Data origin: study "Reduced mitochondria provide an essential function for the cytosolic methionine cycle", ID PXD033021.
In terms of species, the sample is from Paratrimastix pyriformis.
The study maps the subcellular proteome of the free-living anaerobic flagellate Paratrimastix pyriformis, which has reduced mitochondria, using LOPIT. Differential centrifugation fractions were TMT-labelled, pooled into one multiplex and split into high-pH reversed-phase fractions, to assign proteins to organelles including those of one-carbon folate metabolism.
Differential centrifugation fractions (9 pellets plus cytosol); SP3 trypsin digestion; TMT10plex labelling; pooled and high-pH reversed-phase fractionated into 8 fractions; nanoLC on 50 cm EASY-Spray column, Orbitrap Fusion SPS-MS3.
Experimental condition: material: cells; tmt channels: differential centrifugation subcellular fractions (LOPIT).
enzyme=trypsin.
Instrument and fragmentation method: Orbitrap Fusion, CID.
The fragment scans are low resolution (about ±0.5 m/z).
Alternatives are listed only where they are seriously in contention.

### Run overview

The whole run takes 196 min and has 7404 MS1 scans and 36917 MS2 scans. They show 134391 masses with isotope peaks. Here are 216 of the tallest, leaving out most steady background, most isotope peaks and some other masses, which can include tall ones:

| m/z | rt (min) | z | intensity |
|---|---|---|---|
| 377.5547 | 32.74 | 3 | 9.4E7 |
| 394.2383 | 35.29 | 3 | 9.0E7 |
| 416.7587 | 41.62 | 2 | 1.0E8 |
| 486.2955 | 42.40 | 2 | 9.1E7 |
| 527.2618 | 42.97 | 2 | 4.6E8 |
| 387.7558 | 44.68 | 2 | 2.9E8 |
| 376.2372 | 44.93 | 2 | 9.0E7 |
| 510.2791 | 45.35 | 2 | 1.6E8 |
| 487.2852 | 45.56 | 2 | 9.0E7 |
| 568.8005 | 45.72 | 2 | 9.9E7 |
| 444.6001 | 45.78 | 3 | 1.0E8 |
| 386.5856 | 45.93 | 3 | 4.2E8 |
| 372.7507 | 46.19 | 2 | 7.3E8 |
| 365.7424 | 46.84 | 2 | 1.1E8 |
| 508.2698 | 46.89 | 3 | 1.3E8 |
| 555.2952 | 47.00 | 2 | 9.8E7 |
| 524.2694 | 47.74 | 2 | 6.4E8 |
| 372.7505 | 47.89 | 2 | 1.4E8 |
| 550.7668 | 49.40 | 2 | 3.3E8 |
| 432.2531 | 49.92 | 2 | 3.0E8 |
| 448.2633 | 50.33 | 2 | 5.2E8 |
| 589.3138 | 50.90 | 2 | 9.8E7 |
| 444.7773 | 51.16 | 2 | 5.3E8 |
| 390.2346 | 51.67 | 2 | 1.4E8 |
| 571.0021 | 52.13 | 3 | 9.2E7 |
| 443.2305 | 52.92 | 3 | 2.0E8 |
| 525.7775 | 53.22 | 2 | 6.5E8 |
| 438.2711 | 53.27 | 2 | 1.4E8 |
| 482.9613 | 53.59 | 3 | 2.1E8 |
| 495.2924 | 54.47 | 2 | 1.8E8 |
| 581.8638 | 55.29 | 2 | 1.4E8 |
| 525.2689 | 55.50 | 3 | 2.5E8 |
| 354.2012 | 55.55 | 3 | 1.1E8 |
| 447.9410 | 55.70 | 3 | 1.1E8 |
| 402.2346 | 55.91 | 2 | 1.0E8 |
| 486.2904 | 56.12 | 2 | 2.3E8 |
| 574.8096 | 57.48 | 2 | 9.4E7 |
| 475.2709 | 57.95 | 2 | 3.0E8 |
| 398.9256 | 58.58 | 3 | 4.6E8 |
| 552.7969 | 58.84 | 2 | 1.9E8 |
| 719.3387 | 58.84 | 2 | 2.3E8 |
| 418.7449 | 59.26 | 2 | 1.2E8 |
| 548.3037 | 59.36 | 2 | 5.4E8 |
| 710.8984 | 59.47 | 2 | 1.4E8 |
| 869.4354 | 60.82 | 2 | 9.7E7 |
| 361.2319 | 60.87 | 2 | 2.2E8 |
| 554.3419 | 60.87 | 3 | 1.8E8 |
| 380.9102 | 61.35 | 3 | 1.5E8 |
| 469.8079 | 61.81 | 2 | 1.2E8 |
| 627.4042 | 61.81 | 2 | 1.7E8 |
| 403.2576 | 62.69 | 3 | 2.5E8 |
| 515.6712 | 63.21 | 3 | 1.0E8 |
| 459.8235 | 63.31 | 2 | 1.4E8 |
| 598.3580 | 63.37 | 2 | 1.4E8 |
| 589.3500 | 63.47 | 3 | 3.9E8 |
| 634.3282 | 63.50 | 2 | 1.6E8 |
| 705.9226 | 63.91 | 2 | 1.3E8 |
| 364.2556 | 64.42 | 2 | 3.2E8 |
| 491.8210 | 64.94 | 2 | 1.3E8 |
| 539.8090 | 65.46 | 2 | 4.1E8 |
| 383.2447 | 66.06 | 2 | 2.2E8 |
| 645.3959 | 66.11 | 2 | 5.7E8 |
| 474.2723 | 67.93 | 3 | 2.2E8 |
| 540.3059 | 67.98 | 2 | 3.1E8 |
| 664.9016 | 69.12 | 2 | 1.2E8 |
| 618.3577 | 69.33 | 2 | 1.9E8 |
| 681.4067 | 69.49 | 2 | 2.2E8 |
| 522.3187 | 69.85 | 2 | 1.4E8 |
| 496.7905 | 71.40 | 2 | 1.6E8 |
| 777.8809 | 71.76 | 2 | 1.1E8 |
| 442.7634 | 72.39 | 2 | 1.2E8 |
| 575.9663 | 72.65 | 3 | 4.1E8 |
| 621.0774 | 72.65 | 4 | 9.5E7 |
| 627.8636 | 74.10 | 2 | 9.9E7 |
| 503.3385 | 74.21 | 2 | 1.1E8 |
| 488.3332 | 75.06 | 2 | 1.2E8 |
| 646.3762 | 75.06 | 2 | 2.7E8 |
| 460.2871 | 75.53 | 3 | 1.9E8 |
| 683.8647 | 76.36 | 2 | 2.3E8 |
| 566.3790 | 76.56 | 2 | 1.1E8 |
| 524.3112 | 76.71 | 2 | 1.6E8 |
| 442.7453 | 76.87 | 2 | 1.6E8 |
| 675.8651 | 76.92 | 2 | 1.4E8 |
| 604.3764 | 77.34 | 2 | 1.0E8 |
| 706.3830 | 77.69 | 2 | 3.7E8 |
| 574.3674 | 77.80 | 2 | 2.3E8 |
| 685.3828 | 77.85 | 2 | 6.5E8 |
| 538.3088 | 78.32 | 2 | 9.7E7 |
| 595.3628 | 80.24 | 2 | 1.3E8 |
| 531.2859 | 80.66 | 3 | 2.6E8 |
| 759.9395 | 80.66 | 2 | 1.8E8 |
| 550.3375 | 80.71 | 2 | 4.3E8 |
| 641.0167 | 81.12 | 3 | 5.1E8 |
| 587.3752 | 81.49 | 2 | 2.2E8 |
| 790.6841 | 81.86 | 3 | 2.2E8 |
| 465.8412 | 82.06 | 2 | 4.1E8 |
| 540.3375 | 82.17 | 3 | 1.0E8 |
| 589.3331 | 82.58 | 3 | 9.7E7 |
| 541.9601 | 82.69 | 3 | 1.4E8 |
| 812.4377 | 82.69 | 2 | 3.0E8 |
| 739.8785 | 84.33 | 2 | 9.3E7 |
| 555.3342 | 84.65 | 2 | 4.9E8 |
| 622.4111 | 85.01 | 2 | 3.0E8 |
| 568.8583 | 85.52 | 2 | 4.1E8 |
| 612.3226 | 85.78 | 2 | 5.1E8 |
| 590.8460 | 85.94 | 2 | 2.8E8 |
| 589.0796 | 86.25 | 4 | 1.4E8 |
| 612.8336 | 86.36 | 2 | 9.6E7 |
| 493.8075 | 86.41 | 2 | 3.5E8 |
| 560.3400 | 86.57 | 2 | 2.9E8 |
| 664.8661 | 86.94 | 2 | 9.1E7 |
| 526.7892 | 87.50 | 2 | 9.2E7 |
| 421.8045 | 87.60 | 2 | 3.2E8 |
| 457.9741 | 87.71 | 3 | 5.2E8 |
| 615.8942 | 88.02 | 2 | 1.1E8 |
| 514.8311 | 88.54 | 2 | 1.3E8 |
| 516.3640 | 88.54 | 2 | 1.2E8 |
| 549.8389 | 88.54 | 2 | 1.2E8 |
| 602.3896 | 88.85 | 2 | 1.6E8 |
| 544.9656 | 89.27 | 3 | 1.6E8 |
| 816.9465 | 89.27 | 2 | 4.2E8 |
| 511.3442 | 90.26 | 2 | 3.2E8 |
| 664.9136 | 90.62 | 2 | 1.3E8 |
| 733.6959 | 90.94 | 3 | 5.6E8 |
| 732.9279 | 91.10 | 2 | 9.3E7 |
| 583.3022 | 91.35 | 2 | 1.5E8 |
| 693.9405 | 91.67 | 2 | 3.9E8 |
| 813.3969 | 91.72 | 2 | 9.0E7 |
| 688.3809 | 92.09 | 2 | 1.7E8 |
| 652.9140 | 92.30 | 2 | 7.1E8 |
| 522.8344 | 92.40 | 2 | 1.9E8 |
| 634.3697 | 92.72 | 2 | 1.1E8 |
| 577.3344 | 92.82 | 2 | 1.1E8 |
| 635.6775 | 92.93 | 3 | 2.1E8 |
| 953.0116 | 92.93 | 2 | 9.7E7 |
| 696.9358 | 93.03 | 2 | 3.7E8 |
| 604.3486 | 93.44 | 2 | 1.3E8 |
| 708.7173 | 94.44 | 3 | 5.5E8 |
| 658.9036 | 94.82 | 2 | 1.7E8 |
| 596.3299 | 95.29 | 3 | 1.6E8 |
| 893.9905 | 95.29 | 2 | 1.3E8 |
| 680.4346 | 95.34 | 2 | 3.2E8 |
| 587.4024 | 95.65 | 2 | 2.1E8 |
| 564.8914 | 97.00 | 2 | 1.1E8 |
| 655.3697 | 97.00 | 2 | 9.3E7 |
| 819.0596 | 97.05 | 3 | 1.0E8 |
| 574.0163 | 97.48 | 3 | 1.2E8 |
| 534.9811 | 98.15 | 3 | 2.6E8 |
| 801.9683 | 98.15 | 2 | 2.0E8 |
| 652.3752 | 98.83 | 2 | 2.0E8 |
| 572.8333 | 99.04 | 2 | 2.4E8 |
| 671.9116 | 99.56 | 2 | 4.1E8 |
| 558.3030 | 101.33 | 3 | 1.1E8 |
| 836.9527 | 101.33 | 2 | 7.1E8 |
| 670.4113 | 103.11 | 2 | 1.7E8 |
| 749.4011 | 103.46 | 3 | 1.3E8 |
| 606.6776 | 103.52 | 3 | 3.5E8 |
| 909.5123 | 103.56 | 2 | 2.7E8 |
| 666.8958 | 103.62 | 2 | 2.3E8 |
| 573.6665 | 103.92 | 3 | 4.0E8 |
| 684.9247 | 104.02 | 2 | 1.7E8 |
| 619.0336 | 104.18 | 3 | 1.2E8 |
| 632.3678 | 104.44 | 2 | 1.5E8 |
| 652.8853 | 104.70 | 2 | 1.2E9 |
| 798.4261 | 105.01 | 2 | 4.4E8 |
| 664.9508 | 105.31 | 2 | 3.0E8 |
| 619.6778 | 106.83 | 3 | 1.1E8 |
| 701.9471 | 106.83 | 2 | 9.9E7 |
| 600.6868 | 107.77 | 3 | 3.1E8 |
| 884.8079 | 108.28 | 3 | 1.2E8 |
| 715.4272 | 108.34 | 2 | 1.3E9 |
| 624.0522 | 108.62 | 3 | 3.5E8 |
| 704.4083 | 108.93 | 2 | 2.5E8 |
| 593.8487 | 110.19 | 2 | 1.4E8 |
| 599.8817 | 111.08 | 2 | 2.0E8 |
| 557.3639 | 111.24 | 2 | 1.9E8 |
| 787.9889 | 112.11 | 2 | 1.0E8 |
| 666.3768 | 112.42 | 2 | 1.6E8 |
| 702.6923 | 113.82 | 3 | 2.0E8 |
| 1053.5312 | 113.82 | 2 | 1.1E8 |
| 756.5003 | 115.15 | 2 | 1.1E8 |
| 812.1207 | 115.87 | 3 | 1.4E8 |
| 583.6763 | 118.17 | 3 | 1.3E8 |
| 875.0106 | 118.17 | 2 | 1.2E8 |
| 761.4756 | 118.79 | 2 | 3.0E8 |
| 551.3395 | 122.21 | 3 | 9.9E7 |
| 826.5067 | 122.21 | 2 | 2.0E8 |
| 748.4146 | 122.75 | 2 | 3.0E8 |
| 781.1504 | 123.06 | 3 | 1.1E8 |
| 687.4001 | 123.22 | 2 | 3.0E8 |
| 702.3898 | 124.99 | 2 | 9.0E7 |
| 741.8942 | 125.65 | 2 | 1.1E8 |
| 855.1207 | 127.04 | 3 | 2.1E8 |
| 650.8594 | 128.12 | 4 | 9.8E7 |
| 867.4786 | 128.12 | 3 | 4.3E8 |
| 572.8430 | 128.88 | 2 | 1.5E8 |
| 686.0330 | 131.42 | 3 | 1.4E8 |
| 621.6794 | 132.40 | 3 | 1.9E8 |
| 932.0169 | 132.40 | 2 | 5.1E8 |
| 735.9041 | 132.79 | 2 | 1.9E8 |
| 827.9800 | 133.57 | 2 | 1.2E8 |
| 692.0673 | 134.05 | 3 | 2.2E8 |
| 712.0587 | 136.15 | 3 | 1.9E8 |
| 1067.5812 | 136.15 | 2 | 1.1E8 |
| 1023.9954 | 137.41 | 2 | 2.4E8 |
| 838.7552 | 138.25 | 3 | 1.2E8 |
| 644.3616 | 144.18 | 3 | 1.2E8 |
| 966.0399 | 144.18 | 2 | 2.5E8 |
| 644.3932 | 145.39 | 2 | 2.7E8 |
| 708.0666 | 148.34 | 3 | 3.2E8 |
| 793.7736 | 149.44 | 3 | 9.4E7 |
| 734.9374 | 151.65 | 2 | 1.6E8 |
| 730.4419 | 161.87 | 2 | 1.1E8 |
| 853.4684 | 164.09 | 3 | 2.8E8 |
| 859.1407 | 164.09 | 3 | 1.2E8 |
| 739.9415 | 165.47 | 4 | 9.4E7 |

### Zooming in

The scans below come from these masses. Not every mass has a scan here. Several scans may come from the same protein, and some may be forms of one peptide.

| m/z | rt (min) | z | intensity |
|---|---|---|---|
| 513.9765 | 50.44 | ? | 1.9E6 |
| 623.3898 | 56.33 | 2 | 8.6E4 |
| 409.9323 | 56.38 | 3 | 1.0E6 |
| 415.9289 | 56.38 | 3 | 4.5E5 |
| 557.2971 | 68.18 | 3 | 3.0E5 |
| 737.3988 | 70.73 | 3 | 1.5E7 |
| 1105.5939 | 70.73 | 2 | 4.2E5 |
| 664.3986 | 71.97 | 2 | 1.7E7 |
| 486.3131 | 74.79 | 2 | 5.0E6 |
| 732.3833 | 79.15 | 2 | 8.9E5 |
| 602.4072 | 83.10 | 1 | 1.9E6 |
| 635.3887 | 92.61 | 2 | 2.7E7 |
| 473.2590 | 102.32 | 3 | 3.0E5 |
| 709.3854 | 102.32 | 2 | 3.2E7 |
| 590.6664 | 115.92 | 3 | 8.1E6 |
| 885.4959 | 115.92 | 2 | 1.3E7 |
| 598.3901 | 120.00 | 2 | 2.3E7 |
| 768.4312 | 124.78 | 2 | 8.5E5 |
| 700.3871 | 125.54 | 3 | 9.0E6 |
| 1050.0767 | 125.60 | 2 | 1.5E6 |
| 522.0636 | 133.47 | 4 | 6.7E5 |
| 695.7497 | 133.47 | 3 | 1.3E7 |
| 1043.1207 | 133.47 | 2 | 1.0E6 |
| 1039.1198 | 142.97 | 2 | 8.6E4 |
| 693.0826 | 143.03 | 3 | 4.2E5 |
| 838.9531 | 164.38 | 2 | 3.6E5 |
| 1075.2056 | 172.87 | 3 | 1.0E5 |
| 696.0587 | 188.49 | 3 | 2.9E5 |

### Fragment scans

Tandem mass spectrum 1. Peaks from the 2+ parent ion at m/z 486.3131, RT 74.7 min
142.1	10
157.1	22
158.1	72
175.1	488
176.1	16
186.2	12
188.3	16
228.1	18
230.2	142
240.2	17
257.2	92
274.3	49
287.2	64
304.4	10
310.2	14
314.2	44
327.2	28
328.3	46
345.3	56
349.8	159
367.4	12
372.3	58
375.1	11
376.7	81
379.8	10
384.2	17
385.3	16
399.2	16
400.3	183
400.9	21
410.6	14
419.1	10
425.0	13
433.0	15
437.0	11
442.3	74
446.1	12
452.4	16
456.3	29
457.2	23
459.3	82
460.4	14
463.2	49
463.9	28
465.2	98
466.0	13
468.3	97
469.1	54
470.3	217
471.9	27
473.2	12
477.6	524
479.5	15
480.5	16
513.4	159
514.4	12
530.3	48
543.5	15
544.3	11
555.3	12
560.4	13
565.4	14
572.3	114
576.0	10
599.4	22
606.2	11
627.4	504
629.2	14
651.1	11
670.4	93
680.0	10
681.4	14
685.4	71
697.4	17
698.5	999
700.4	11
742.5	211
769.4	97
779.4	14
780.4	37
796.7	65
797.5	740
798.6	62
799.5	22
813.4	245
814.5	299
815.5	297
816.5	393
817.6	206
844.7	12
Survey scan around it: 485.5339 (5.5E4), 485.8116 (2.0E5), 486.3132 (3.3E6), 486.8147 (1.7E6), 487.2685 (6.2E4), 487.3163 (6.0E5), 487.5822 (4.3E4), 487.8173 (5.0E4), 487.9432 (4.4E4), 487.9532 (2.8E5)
Top candidate: [TMT6plex]-GLLNAVR (fairly high)
From: Clathrin heavy chain (PAPYR_10260, A0ABQ8U846)
Annotation: 698.5: b5, 797.5: b6, 477.6: prec-H2O^2+, 627.4: b4, 175.1: y1, 400.3: b2, 513.4: b3, 230.2: y4^2+, 572.3: y5, 257.2: y2-NH3, 459.3: y4, 442.3: y4-NH3, 158.1: y1-NH3, 685.4: y6, 287.2: b1, 798.6: b6 isotope, 372.3: a2, 345.3: y3, 274.3: y2, 780.4: b6-NH3, 327.2: y3-H2O, 599.4: a4, 157.1: y1-H2O, 460.4: y4 isotope, 514.4: b3 isotope

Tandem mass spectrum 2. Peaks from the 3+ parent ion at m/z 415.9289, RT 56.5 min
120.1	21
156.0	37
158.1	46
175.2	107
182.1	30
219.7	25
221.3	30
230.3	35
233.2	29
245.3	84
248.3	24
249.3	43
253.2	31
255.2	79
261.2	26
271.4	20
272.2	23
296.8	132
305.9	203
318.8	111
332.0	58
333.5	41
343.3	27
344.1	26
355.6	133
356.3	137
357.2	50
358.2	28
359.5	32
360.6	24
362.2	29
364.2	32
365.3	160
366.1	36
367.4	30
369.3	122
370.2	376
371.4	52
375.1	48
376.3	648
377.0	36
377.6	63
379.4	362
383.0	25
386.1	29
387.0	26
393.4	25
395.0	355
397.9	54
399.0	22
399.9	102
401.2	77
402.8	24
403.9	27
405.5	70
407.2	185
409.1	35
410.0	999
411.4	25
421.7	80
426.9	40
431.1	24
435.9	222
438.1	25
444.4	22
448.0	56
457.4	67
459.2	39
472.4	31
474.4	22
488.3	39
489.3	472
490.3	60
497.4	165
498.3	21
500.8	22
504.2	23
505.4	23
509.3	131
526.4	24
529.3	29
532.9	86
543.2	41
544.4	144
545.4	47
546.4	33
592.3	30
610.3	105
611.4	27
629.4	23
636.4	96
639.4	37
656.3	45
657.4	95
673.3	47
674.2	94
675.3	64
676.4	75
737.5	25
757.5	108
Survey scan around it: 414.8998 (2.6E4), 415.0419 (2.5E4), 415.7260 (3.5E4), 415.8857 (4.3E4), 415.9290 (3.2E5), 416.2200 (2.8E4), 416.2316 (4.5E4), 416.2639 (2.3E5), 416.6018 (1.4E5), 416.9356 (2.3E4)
Top candidate: [TMT6plex]-HAATFIK[TMT6plex] (high)
From: Clathrin heavy chain (PAPYR_10260, A0ABQ8U846)
Annotation: 410.0: prec-H2O^3+, 376.3: y1, 489.3: y2, 370.2: b5-H2O^2+, 379.4: b5^2+, 435.9: b6^2+, 305.9: b4^2+, 296.8: b4-H2O^2+, 509.3: b3, 369.3: y4^2+, 318.8: y3^2+, 757.5: b5, 610.3: b4, 636.4: y3, 245.3: y2^2+, 490.3: y2 isotope, 611.4: b4 isotope, 737.5: y4, 120.1: immonium F

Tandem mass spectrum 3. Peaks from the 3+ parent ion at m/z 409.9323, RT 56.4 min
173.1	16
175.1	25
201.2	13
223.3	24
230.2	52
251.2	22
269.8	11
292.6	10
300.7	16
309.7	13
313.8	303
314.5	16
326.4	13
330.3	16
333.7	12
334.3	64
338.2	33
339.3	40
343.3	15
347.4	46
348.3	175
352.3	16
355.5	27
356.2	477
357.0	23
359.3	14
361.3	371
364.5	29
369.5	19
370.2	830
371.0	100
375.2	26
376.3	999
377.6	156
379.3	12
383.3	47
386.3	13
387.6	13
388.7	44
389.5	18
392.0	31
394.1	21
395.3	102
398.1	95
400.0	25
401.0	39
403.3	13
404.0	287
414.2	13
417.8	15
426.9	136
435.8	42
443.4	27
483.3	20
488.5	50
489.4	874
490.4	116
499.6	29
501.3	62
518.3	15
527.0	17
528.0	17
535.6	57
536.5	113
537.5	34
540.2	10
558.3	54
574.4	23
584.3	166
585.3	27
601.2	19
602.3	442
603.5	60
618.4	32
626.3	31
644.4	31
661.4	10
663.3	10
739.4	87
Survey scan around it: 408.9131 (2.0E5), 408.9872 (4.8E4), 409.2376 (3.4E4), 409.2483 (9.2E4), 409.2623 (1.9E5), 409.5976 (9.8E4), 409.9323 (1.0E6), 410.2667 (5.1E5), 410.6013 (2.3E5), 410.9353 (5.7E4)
Top candidate: [TMT6plex]-LASTHIK[TMT6plex] (high)
From: Clathrin heavy chain (PAPYR_10260, A0ABQ8U846)
Annotation: 376.3: y1, 489.4: y2, 370.2: b5^2+, 602.3: b4, 361.3: b5-H2O^2+, 313.8: y3^2+, 404.0: prec-H2O^3+, 584.3: b4-H2O, 426.9: b6^2+, 490.4: y2 isotope, 739.4: b5, 501.3: b3, 603.5: b4 isotope, 626.3: y3, 585.3: b4-H2O isotope, 443.4: y6^2+, 483.3: b3-H2O

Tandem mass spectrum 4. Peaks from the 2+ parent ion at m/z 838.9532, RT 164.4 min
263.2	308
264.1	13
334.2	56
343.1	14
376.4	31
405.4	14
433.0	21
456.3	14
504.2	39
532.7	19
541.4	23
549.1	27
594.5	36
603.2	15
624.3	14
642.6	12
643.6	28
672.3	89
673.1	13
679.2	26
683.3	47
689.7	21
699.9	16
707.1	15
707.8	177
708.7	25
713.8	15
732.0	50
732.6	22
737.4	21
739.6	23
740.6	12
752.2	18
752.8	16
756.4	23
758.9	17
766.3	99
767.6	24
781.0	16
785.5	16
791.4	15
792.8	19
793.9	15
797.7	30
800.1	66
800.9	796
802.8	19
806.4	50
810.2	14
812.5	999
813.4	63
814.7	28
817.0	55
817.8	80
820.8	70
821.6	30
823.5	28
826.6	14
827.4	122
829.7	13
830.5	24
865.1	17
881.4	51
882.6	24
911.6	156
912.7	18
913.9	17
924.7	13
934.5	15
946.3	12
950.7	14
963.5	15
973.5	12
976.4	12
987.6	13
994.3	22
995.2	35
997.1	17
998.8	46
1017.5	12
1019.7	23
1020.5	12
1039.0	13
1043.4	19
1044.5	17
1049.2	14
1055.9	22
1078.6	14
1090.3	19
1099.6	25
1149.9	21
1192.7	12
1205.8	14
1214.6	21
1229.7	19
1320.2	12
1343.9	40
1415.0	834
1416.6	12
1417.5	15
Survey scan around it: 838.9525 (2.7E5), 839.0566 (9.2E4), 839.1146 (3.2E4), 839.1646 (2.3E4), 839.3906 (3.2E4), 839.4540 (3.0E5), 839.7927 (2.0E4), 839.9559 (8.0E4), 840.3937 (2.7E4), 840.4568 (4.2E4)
Top candidate: [TMT6plex]-INLIEVSTDEAPF (high)
From: Clathrin heavy chain (PAPYR_10260, A0ABQ8U846)
Annotation: 812.5: b5, 1415.0: b11, 263.2: y2, 911.6: b6, 766.3: y7, 813.4: b5 isotope, 334.2: y3, 683.3: b4, 998.8: b7, 1343.9: b10, 1099.6: b8, 994.3: y9, 1214.6: b9, 912.7: b6 isotope

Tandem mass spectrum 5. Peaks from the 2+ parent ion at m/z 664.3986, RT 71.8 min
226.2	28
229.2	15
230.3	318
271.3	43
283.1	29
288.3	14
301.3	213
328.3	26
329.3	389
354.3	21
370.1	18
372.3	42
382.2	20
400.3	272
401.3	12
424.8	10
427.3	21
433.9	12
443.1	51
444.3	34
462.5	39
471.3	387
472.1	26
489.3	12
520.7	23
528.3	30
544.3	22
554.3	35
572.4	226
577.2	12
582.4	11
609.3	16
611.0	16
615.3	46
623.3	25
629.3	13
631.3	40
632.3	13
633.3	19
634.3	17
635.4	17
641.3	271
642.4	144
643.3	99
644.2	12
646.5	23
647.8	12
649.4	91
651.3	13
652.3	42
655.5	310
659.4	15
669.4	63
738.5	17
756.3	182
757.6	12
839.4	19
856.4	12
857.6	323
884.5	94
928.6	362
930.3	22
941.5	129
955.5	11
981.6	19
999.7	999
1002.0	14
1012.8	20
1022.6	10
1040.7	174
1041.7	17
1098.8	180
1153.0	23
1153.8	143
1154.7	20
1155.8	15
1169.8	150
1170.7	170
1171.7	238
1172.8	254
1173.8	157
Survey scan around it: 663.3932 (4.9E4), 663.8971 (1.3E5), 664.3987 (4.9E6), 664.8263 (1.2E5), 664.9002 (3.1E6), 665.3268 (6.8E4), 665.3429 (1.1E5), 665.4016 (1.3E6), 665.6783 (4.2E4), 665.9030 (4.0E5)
Top candidate: [TMT6plex]-VAATSPQGVLR (high)
From: Clathrin heavy chain (PAPYR_10260, A0ABQ8U846)
Annotation: 999.7: y10, 329.3: b1, 471.3: b3, 928.6: y9, 857.6: y8, 655.5: prec-H2O^2+, 400.3: b2, 641.3: b5-H2O, 572.4: b4 or y5, 301.3: a1, 756.3: y7 or b6, 1040.7: b9, 642.4: b5-H2O isotope, 1153.8: b10, 941.5: b8, 884.5: b7, 669.4: y6, 271.3: y2-NH3, 372.3: a2, 652.3: y6-NH3, 631.3: a5, 472.1: b3 isotope, 544.3: a4, 427.3: y4-NH3, 1154.7: b10 isotope, 1041.7: b9 isotope, 401.3: b2 isotope

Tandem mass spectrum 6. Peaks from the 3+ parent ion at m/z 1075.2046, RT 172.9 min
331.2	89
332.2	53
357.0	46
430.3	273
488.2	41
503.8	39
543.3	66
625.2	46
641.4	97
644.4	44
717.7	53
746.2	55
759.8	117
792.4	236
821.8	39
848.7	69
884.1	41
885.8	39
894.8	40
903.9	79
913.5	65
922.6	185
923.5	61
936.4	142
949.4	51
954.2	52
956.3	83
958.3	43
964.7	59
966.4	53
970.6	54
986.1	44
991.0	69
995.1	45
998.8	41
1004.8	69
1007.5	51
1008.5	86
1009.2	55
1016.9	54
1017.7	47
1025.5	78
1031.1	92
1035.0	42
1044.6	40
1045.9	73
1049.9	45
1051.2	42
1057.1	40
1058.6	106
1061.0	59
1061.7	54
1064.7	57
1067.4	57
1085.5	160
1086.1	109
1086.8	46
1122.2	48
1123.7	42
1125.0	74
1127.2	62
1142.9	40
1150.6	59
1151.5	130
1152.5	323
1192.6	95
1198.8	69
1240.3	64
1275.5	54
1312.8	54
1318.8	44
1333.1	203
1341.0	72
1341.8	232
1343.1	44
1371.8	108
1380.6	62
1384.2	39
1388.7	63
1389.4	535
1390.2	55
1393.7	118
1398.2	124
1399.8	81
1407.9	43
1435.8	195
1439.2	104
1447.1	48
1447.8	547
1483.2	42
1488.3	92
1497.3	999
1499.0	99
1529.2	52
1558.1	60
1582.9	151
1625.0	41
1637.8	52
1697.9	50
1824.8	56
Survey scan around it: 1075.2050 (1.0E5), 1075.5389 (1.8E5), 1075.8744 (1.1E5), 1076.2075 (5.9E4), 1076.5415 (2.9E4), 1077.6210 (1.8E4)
Top candidate: [TMT6plex]-IYIDSN[Deamidated]ANADQFLESNLYYDTLVVGR (fairly high)
From: Clathrin heavy chain (PAPYR_10260, A0ABQ8U846)
Annotation: 430.3: y4, 1435.8: b11, 922.6: y8, 1085.5: y9, 1582.9: b12, 936.4: b6, 1151.5: b18^2+, 1192.6: b9, 331.2: y3, 956.3: b15^2+, 1399.8: y12, 848.7: b13^2+, 1198.8: y10, 923.5: y8 isotope, 1016.9: y17^2+, 1312.8: y11, 1007.5: b7, 644.4: y6

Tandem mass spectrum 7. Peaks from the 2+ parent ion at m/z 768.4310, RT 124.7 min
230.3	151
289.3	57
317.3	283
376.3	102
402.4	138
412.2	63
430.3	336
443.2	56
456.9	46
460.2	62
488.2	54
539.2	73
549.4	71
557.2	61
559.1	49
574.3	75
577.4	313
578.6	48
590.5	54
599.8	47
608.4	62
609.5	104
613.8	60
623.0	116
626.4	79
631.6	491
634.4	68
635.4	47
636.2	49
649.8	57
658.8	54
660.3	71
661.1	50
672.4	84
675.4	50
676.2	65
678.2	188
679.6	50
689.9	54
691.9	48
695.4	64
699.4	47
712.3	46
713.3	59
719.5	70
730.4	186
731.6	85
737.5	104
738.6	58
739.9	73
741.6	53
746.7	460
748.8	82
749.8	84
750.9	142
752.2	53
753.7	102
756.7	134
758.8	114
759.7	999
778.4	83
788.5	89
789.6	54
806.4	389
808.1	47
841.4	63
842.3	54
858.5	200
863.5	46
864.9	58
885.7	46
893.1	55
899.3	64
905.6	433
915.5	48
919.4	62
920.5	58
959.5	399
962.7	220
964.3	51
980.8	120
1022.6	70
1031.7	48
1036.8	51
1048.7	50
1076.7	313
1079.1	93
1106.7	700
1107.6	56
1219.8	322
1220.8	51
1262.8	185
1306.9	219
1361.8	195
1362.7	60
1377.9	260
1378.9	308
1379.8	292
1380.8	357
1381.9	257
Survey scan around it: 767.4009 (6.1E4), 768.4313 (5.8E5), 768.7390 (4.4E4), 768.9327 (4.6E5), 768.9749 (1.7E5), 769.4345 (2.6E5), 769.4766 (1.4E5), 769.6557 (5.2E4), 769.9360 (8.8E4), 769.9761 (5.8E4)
Top candidate: [TMT6plex]-SIFTQVGNWVR (high)
From: Clathrin heavy chain (PAPYR_10260, A0ABQ8U846)
Annotation: 759.7: prec-H2O^2+, 1106.7: y9, 631.6: y5, 905.6: b6, 959.5: y8, 806.4: b5, 430.3: b2, 1219.8: y10, 1076.7: b8, 577.4: b3, 317.3: b1, 962.7: b7, 858.5: y7, 1361.8: b10, 730.4: y6, 1262.8: b9, 402.4: a2, 788.5: b5-H2O, 574.3: y4, 549.4: a3, 841.4: y7-NH3, 460.2: y3, 1362.7: b10 isotope, 713.3: y6-NH3, 289.3: a1, 1107.6: y9 isotope, 443.2: y3-NH3, 789.6: b5-H2O isotope, 1220.8: y10 isotope, 1048.7: a8, 578.6: b3 isotope

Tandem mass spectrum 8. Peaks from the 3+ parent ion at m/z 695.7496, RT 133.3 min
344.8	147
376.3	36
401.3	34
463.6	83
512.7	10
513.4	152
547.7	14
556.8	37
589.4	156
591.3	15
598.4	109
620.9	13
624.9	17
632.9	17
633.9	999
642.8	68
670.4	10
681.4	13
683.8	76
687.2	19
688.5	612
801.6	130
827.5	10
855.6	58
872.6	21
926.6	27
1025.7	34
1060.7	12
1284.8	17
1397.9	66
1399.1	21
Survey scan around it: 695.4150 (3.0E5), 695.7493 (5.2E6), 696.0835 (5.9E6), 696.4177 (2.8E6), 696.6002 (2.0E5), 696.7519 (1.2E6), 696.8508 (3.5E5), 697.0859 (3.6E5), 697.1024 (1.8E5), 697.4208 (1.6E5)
Top candidate: [TMT6plex]-QLIDQVVSTALPQSK[TMT6plex] (high)
From: Clathrin heavy chain (PAPYR_10260, A0ABQ8U846)
Annotation: 633.9: b10-H2O^2+, 688.5: y4, 513.4: b7^2+, 344.8: y4^2+, 801.6: y5, 598.4: b9-H2O^2+, 463.6: y2 or b6^2+, 642.8: b10^2+, 1397.9: b11, 556.8: b8^2+, 376.3: y1, 401.3: y5^2+, 1025.7: b7, 926.6: b6, 872.6: y6, 1399.1: b11 isotope, 1284.8: b10, 1060.7: y8

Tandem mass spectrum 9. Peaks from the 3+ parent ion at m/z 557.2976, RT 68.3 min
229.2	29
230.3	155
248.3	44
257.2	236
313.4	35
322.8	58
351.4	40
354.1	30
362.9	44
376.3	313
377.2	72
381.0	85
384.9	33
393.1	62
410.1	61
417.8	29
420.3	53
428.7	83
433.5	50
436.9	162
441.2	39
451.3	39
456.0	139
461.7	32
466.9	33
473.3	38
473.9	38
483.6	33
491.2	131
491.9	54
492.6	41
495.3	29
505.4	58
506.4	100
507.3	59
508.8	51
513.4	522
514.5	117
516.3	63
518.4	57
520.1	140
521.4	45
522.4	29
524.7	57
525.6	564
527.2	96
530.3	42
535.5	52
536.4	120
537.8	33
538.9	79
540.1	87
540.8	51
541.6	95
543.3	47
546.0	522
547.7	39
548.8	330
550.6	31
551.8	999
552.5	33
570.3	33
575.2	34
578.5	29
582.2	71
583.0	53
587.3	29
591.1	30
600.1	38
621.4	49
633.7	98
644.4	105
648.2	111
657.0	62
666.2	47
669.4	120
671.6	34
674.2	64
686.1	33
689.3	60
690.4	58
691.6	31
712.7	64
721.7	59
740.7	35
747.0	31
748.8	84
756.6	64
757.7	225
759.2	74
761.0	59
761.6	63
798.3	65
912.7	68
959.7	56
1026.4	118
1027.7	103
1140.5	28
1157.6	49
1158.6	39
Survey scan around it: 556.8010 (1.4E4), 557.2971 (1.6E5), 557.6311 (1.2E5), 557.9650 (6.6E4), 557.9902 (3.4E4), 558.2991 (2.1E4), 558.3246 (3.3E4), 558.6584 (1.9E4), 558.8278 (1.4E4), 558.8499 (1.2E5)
Top candidate: [TMT6plex]-YLYENNMHK[TMT6plex] (high)
From: Clathrin heavy chain (PAPYR_10260, A0ABQ8U846)
Annotation: 551.8: prec-H2O^3+, 513.4: y2, 376.3: y1, 257.2: y2^2+, 436.9: y5^2+, 669.4: b3, 1026.4: b6, 514.5: y2 isotope, 648.2: b8^2+, 644.4: y3, 506.4: b2, 377.2: y1 isotope, 798.3: b4, 1157.6: b7, 1158.6: b7 isotope

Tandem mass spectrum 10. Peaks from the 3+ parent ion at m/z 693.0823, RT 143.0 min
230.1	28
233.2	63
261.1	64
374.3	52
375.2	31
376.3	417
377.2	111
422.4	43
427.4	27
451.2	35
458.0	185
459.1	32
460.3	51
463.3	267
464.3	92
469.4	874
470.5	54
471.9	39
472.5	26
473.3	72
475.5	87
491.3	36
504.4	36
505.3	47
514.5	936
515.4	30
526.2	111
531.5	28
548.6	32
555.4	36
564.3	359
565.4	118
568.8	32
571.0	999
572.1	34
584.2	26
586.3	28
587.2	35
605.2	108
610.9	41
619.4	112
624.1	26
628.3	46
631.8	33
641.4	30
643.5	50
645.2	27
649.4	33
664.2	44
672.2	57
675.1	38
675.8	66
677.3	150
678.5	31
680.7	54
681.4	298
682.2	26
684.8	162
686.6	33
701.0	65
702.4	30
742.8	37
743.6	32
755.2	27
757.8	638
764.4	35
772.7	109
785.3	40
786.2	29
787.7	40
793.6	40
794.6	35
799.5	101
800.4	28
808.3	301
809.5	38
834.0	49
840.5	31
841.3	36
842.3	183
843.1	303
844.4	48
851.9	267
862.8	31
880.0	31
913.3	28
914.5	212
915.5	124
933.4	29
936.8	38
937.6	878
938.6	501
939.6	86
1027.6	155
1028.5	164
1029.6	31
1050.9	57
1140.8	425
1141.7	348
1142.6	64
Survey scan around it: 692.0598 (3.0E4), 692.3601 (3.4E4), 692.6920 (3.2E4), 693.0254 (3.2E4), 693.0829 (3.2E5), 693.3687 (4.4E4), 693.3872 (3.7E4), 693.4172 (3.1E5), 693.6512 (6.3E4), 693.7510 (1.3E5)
Top candidate: [TMT6plex]-LQVDSAAIIPYITSK[TMT6plex] (high)
From: Clathrin heavy chain (PAPYR_10260, A0ABQ8U846)
Annotation: 571.0: b9^2+, 514.5: b8^2+, 937.6: y6, 469.4: y6^2+, 757.8: b12^2+, 938.6: y6 isotope, 1140.8: b9, 376.3: y1, 564.3: y3, 1141.7: b9 isotope, 808.3: b13^2+, 851.9: b14^2+, 463.3: y2, 914.5: b7, 458.0: b7^2+, 1027.6: b8, 677.3: y4, 915.5: b7 isotope, 565.4: y3 isotope, 619.4: b10^2+, 377.2: y1 isotope, 526.2: y7^2+, 799.5: b13-H2O^2+ or b13-NH3^2+, 464.3: y2 isotope, 678.5: y4 isotope, 840.5: y5

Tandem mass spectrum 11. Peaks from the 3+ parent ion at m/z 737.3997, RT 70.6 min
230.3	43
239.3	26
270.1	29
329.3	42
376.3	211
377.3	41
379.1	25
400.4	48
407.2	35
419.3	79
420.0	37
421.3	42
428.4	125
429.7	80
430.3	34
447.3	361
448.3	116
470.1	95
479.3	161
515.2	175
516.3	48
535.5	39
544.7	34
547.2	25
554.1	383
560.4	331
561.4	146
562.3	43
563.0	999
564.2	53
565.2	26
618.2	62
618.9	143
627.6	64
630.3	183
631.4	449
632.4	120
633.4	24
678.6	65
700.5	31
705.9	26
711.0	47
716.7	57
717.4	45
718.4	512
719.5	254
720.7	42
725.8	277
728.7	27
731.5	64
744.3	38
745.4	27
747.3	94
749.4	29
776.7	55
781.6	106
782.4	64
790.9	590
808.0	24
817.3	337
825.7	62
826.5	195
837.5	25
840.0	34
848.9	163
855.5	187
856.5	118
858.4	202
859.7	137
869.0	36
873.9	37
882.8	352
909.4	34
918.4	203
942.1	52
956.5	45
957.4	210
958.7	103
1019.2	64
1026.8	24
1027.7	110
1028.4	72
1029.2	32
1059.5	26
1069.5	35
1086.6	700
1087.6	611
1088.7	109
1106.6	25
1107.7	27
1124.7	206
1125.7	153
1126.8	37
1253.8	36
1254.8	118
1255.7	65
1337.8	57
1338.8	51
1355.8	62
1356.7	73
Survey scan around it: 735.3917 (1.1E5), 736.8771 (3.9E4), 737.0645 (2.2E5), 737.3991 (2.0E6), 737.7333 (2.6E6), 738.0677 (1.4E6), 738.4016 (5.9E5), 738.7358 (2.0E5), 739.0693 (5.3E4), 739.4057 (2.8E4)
Top candidate: [TMT6plex]-VADDNNVEPATHSALAK[TMT6plex] (high)
From: Clathrin heavy chain (PAPYR_10260, A0ABQ8U846)
Annotation: 563.0: y9^2+, 1086.6: b8, 1087.6: b8 isotope, 718.4: y5, 631.4: y4, 447.3: y2, 882.8: b15^2+, 560.4: y3, 719.5: y5 isotope, 376.3: y1, 957.4: b7, 1124.7: y9, 918.4: b16^2+, 858.4: b6, 855.5: y6, 630.3: b4, 515.2: b3, 848.9: y14^2+, 1125.7: y9 isotope, 561.4: y3 isotope, 618.9: b10-H2O^2+ or y10-NH3^2+, 428.4: y6^2+, 632.4: y4 isotope, 856.5: y6 isotope, 448.3: y2 isotope, 1027.7: y8, 781.6: b13-H2O^2+, 747.3: b12^2+, 429.7: b6^2+, 516.3: b3 isotope, 400.4: b2, 956.5: y7, 329.3: b1, 377.3: y1 isotope, 744.3: b5, 1253.8: y10, 1069.5: b8-NH3, 700.5: y5-H2O, 1106.6: y9-H2O, 837.5: y6-H2O

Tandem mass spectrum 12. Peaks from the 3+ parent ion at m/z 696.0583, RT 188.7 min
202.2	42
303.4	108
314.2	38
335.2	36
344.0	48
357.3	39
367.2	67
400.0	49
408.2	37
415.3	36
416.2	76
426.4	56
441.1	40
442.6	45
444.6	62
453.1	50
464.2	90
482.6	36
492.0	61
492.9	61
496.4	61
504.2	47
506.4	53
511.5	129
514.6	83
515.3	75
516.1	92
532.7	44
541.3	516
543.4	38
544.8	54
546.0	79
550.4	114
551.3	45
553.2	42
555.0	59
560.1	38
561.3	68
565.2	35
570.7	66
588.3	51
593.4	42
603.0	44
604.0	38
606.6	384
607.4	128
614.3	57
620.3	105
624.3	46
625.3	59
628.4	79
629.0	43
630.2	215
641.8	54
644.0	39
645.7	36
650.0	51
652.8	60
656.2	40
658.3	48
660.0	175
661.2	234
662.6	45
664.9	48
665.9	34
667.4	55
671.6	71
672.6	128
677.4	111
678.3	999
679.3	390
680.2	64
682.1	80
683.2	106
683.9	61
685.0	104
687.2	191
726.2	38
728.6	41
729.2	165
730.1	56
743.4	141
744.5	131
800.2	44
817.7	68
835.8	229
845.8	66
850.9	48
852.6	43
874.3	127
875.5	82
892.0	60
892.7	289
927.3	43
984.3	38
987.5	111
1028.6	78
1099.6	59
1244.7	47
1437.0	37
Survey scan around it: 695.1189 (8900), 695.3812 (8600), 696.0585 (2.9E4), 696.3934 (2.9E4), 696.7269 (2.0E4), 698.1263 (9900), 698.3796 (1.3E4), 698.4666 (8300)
Top candidate: [TMT6plex]-NMIPELTALMIDVLQR (fairly high)
From: Clathrin heavy chain (PAPYR_10260, A0ABQ8U846)
Annotation: 541.3: b8-H2O^2+, 606.6: b9^2+, 892.7: b14^2+, 835.8: b13^2+, 630.2: y5, 729.2: b11^2+, 743.4: y6, 672.6: b10^2+, 874.3: y7, 550.4: b8^2+, 987.5: y8, 303.4: y2, 464.2: b6^2+, 875.5: y7 isotope, 1028.6: b7, 416.2: y3, 515.3: y4, 1099.6: b8, 588.3: b3, 344.0: b1, 927.3: b6

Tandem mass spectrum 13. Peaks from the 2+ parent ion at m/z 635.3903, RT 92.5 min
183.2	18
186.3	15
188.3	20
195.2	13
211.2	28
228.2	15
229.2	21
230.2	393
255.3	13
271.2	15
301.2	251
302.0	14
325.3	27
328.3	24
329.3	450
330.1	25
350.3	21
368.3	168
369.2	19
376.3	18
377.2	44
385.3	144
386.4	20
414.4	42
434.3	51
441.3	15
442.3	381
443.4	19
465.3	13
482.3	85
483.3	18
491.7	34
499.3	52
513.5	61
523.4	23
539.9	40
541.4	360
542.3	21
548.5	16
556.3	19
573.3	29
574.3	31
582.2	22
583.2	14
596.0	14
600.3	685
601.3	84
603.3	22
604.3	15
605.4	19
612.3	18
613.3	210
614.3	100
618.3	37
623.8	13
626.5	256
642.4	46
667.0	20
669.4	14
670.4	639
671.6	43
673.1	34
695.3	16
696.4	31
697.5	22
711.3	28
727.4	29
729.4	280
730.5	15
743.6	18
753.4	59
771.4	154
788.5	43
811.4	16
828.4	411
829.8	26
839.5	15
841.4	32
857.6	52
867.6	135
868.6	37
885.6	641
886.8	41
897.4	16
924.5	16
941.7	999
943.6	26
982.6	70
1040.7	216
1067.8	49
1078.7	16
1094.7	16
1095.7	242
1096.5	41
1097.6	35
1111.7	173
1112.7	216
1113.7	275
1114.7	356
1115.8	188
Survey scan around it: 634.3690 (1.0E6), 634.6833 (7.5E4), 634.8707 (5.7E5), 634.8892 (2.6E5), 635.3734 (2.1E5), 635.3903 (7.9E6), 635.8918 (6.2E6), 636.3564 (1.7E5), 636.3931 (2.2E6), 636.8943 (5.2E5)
Top candidate: [TMT6plex]-VLVETNPLR (high)
From: Clathrin heavy chain (PAPYR_10260, A0ABQ8U846)
Annotation: 941.7: y8, 600.3: y5, 885.6: b6, 670.4: b4, 329.3: b1, 828.4: y7, 442.3: b2, 541.4: b3, 729.4: y6, 626.5: prec-H2O^2+, 301.2: a1, 1095.7: b8, 771.4: b5, 385.3: y3, 867.6: b6-H2O, 482.3: y4-NH3, 601.3: y5 isotope, 982.6: b7, 513.5: a3, 753.4: b5-H2O, 499.3: y4, 642.4: a4, 671.6: b4 isotope, 711.3: y6-H2O, 523.4: b3-H2O, 582.2: y5-H2O, 542.3: b3 isotope, 386.4: y3 isotope, 443.4: b2 isotope, 483.3: y4-NH3 isotope, 730.5: y6 isotope

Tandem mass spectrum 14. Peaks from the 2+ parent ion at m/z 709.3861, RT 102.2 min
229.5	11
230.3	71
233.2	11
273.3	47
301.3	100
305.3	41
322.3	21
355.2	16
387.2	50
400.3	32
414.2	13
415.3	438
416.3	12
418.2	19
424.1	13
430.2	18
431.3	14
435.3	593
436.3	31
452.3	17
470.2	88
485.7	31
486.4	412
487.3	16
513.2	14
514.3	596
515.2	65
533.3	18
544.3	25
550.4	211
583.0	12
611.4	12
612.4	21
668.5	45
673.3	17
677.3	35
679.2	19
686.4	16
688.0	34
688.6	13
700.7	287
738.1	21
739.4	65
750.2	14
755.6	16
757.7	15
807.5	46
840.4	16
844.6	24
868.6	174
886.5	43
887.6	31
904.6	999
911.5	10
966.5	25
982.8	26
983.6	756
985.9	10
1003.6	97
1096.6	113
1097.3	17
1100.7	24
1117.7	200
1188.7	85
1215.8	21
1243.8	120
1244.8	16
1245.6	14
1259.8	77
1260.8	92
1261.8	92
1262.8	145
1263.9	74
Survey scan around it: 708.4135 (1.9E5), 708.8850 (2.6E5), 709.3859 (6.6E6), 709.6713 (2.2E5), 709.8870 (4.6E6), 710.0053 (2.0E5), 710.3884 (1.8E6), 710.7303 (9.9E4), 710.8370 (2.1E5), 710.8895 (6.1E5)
Top candidate: [TMT6plex]-ANVPGAEDLFR (high)
From: Clathrin heavy chain (PAPYR_10260, A0ABQ8U846)
Annotation: 904.6: y8, 983.6: b8, 514.3: b3, 435.3: y3, 415.3: b2, 486.4: a3, 700.7: prec-H2O^2+, 550.4: y4, 1117.7: y10, 868.6: b7, 1243.8: b10, 1096.6: b9, 301.3: b1, 1003.6: y9, 739.4: b6, 515.2: b3 isotope, 387.2: a2, 273.3: a1, 807.5: y7, 668.5: b5, 886.5: y8-H2O, 305.3: y2-NH3, 436.3: y3 isotope, 966.5: b8-NH3, 1100.7: y10-NH3, 1215.8: a10, 322.3: y2, 1244.8: b10 isotope, 416.3: b2 isotope

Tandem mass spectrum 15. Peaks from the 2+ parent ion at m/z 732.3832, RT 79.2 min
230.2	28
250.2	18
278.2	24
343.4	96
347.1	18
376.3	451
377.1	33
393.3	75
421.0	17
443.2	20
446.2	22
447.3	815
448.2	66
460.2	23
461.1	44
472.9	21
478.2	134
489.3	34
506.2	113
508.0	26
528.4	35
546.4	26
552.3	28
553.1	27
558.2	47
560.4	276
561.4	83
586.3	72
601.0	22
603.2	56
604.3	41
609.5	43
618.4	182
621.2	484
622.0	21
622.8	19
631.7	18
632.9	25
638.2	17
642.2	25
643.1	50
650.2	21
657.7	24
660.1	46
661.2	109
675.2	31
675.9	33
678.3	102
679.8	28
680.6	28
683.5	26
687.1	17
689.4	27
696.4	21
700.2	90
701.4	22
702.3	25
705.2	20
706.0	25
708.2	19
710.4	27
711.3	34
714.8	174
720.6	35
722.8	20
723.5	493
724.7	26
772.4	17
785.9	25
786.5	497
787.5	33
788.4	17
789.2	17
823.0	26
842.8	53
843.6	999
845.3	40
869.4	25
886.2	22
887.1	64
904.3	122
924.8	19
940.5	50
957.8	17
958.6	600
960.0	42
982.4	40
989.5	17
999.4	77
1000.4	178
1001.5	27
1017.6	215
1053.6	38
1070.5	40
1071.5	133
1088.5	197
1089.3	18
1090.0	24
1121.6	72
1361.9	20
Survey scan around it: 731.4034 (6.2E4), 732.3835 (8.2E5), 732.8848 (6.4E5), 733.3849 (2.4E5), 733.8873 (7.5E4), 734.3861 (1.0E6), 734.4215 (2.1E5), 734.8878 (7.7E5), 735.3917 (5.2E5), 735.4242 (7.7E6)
Top candidate: LDNYDGPELAK[TMT6plex] (high)
From: Clathrin heavy chain (PAPYR_10260, A0ABQ8U846)
Annotation: 843.6: y6, 447.3: y2, 958.6: y7, 786.5: y5, 723.5: prec-H2O^2+, 621.2: b5, 376.3: y1, 560.4: y3, 1017.6: b9, 1088.5: b10, 618.4: y9^2+, 1000.4: b9-NH3, 478.2: a4, 1071.5: b10-NH3, 904.3: b8, 506.2: b4, 661.2: b6-NH3, 678.3: b6, 999.4: b9-H2O, 1121.6: y8, 448.2: y2 isotope, 603.2: b5-H2O, 940.5: y7-H2O, 1070.5: b10-H2O, 489.3: b4-NH3, 787.5: y5 isotope, 675.9: y10^2+, 689.4: y4, 1001.5: b9-NH3 isotope, 622.0: b5 isotope

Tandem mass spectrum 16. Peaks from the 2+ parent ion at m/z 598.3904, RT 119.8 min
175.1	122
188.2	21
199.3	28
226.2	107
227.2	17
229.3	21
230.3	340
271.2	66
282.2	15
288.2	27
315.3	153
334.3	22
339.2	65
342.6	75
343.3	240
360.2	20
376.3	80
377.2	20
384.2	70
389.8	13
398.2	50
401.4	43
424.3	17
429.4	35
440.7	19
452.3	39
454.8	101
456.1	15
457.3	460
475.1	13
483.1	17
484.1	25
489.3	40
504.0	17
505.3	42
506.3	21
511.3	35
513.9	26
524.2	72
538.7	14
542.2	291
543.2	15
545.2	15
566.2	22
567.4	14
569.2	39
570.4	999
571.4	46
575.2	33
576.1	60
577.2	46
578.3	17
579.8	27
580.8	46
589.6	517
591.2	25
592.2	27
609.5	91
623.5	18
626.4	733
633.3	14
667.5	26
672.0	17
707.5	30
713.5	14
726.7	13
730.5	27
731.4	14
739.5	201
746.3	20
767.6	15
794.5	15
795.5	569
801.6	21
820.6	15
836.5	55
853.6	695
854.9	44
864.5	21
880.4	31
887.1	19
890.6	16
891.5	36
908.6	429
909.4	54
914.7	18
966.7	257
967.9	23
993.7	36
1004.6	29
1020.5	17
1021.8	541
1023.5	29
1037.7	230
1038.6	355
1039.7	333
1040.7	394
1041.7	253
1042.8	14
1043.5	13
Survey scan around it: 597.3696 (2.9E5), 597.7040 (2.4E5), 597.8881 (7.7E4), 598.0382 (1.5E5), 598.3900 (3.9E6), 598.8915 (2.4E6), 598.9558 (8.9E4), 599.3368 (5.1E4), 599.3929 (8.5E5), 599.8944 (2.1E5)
Top candidate: [TMT6plex]-LNIPQLLR (high)
From: Clathrin heavy chain (PAPYR_10260, A0ABQ8U846)
Annotation: 570.4: b3, 626.4: y5, 853.6: y7, 795.5: b5, 589.6: prec-H2O^2+, 457.3: b2, 908.6: b6, 343.3: b1, 739.5: y6, 315.3: a1, 175.1: y1, 384.2: y3-NH3, 271.2: y2-NH3, 836.5: y7-NH3, 909.4: b6 isotope, 571.4: b3 isotope, 401.4: y3, 993.7: a7, 891.5: b6-NH3, 429.4: a2, 1004.6: b7-NH3, 288.2: y2, 667.5: b4

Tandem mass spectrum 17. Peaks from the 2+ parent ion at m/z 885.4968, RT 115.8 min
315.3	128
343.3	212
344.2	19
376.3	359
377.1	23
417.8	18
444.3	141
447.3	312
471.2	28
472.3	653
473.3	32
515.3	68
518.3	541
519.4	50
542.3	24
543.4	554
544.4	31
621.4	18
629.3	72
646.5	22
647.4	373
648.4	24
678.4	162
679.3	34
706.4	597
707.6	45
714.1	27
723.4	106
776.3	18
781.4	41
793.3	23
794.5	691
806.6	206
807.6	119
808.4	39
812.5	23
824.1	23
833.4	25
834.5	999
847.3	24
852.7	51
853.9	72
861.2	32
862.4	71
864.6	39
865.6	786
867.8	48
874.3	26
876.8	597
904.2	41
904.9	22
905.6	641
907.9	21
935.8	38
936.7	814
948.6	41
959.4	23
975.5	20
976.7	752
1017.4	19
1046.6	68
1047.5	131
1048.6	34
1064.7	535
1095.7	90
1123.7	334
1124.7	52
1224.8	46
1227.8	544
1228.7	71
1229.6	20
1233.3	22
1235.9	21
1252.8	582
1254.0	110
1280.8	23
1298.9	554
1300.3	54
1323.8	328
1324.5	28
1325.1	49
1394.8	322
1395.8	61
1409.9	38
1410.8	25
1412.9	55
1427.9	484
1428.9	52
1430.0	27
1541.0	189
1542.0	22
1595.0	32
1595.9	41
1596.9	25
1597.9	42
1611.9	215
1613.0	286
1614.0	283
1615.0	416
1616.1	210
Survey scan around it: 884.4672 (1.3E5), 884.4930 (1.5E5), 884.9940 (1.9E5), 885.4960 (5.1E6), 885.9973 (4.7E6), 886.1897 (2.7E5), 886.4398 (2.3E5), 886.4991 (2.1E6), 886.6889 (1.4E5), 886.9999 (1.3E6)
Top candidate: [TMT6plex]-LEAYQAAFEAAK[TMT6plex] (high)
From: Clathrin heavy chain (PAPYR_10260, A0ABQ8U846)
Annotation: 834.5: b5, 936.7: y7, 865.6: y6, 976.7: b7, 794.5: y5, 472.3: b2, 905.6: b6, 876.8: prec-H2O^2+, 706.4: b4, 1252.8: b9, 543.4: b3, 1298.9: y10, 1227.8: y9, 518.3: y3, 1064.7: y8, 1427.9: y11, 647.4: y4, 376.3: y1, 1123.7: b8, 1323.8: b10, 1394.8: b11, 447.3: y2, 343.3: b1, 806.6: a5, 678.4: a4, 444.3: a2, 1047.5: y8-NH3, 315.3: a1, 1095.7: a8, 1228.7: y9 isotope, 515.3: a3, 1046.6: y8-H2O, 1395.8: b11 isotope, 1124.7: b8 isotope, 1428.9: y11 isotope, 519.4: y3 isotope, 1224.8: a9, 707.6: b4 isotope, 1409.9: y11-H2O, 1048.6: y8-NH3 isotope, 473.3: b2 isotope, 544.4: b3 isotope, 648.4: y4 isotope, 377.1: y1 isotope, 1280.8: y10-H2O, 1235.9: b9-NH3

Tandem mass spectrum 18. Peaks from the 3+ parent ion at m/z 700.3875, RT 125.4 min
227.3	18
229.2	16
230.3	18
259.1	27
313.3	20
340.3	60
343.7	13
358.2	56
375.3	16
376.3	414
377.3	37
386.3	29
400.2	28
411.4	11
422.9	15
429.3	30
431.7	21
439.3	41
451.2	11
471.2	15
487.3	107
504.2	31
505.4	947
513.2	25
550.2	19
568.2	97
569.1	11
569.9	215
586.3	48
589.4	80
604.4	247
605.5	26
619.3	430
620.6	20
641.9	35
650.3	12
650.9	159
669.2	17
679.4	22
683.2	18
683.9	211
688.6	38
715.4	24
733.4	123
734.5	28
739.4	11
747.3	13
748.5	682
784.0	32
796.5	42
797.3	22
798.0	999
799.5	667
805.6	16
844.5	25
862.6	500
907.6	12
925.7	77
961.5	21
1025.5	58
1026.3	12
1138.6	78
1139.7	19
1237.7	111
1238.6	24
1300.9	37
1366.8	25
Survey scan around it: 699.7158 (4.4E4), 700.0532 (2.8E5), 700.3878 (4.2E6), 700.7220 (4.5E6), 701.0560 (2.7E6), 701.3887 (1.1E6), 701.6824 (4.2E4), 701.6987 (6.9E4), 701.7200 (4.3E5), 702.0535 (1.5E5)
Top candidate: [TMT6plex]-AQC[Carbamidomethyl]PIPELVEEVEK[TMT6plex] (high)
From: Clathrin heavy chain (PAPYR_10260, A0ABQ8U846)
Annotation: 798.0: b12^2+, 505.4: y2, 748.5: b11^2+, 799.5: b5, 862.6: y5, 619.3: b9^2+, 376.3: y1, 604.4: y3, 569.9: b8^2+, 683.9: b10^2+, 650.9: y9^2+, 733.4: y4, 1237.7: b9, 487.3: y2-H2O, 589.4: b3, 1138.6: b8, 1025.5: b7, 586.3: y3-H2O, 377.3: y1 isotope, 641.9: y9-H2O^2+, 429.3: b2, 734.5: y4 isotope, 605.5: y3 isotope, 844.5: y5-H2O, 1366.8: b10, 1238.6: b9 isotope, 715.4: y4-H2O, 961.5: y6, 431.7: y5^2+, 1139.7: b8 isotope, 1026.3: b7 isotope

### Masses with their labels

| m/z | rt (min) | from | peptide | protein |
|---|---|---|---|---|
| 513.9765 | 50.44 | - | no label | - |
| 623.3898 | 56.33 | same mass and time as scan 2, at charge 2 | [TMT6plex]-HAATFIK[TMT6plex] | Clathrin heavy chain (A0ABQ8U846) |
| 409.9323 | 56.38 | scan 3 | [TMT6plex]-LASTHIK[TMT6plex] | Clathrin heavy chain (A0ABQ8U846) |
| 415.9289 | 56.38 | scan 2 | [TMT6plex]-HAATFIK[TMT6plex] | Clathrin heavy chain (A0ABQ8U846) |
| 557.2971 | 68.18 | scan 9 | [TMT6plex]-YLYENNMHK[TMT6plex] | Clathrin heavy chain (A0ABQ8U846) |
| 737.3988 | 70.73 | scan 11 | [TMT6plex]-VADDNNVEPATHSALAK[TMT6plex] | Clathrin heavy chain (A0ABQ8U846) |
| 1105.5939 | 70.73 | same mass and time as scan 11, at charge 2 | [TMT6plex]-VADDNNVEPATHSALAK[TMT6plex] | Clathrin heavy chain (A0ABQ8U846) |
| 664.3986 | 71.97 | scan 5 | [TMT6plex]-VAATSPQGVLR | Clathrin heavy chain (A0ABQ8U846) |
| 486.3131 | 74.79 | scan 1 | [TMT6plex]-GLLNAVR | Clathrin heavy chain (A0ABQ8U846) |
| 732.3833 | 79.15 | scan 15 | LDNYDGPELAK[TMT6plex] | Clathrin heavy chain (A0ABQ8U846) |
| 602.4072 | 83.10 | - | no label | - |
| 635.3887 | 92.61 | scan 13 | [TMT6plex]-VLVETNPLR | Clathrin heavy chain (A0ABQ8U846) |
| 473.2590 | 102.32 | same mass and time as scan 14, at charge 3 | [TMT6plex]-ANVPGAEDLFR | Clathrin heavy chain (A0ABQ8U846) |
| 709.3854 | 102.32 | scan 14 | [TMT6plex]-ANVPGAEDLFR | Clathrin heavy chain (A0ABQ8U846) |
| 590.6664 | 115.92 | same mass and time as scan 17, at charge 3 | [TMT6plex]-LEAYQAAFEAAK[TMT6plex] | Clathrin heavy chain (A0ABQ8U846) |
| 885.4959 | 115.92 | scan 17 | [TMT6plex]-LEAYQAAFEAAK[TMT6plex] | Clathrin heavy chain (A0ABQ8U846) |
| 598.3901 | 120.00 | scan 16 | [TMT6plex]-LNIPQLLR | Clathrin heavy chain (A0ABQ8U846) |
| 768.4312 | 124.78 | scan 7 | [TMT6plex]-SIFTQVGNWVR | Clathrin heavy chain (A0ABQ8U846) |
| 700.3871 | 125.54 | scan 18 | [TMT6plex]-AQC[Carbamidomethyl]PIPELVEEVEK[TMT6plex] | Clathrin heavy chain (A0ABQ8U846) |
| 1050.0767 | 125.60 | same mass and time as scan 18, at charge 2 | [TMT6plex]-AQC[Carbamidomethyl]PIPELVEEVEK[TMT6plex] | Clathrin heavy chain (A0ABQ8U846) |
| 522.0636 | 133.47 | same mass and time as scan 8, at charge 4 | [TMT6plex]-QLIDQVVSTALPQSK[TMT6plex] | Clathrin heavy chain (A0ABQ8U846) |
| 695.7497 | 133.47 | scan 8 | [TMT6plex]-QLIDQVVSTALPQSK[TMT6plex] | Clathrin heavy chain (A0ABQ8U846) |
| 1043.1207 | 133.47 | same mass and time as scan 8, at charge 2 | [TMT6plex]-QLIDQVVSTALPQSK[TMT6plex] | Clathrin heavy chain (A0ABQ8U846) |
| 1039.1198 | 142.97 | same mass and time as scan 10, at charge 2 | [TMT6plex]-LQVDSAAIIPYITSK[TMT6plex] | Clathrin heavy chain (A0ABQ8U846) |
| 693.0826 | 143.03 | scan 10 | [TMT6plex]-LQVDSAAIIPYITSK[TMT6plex] | Clathrin heavy chain (A0ABQ8U846) |
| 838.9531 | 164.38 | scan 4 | [TMT6plex]-INLIEVSTDEAPF | Clathrin heavy chain (A0ABQ8U846) |
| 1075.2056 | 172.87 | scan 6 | [TMT6plex]-IYIDSN[Deamidated]ANADQFLESNLYYDTLVVGR | Clathrin heavy chain (A0ABQ8U846) |
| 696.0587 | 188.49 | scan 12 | [TMT6plex]-NMIPELTALMIDVLQR | Clathrin heavy chain (A0ABQ8U846) |

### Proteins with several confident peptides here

- Scans 1, 2, 3, 4, 5, 6, 7, 8, 9, 10, 11, 12, 13, 14, 15, 16, 17 and 18: 18 peptides of Clathrin heavy chain (PAPYR_10260, A0ABQ8U846). These scans cover residues 197-203, 224-236, 318-332, 346-356, 374-384, 549-564, 783-791, 824-844, 859-901, 953-961, 963-977, 1041-1051, 1224-1253 and 1355-1362 of its 1696 residues.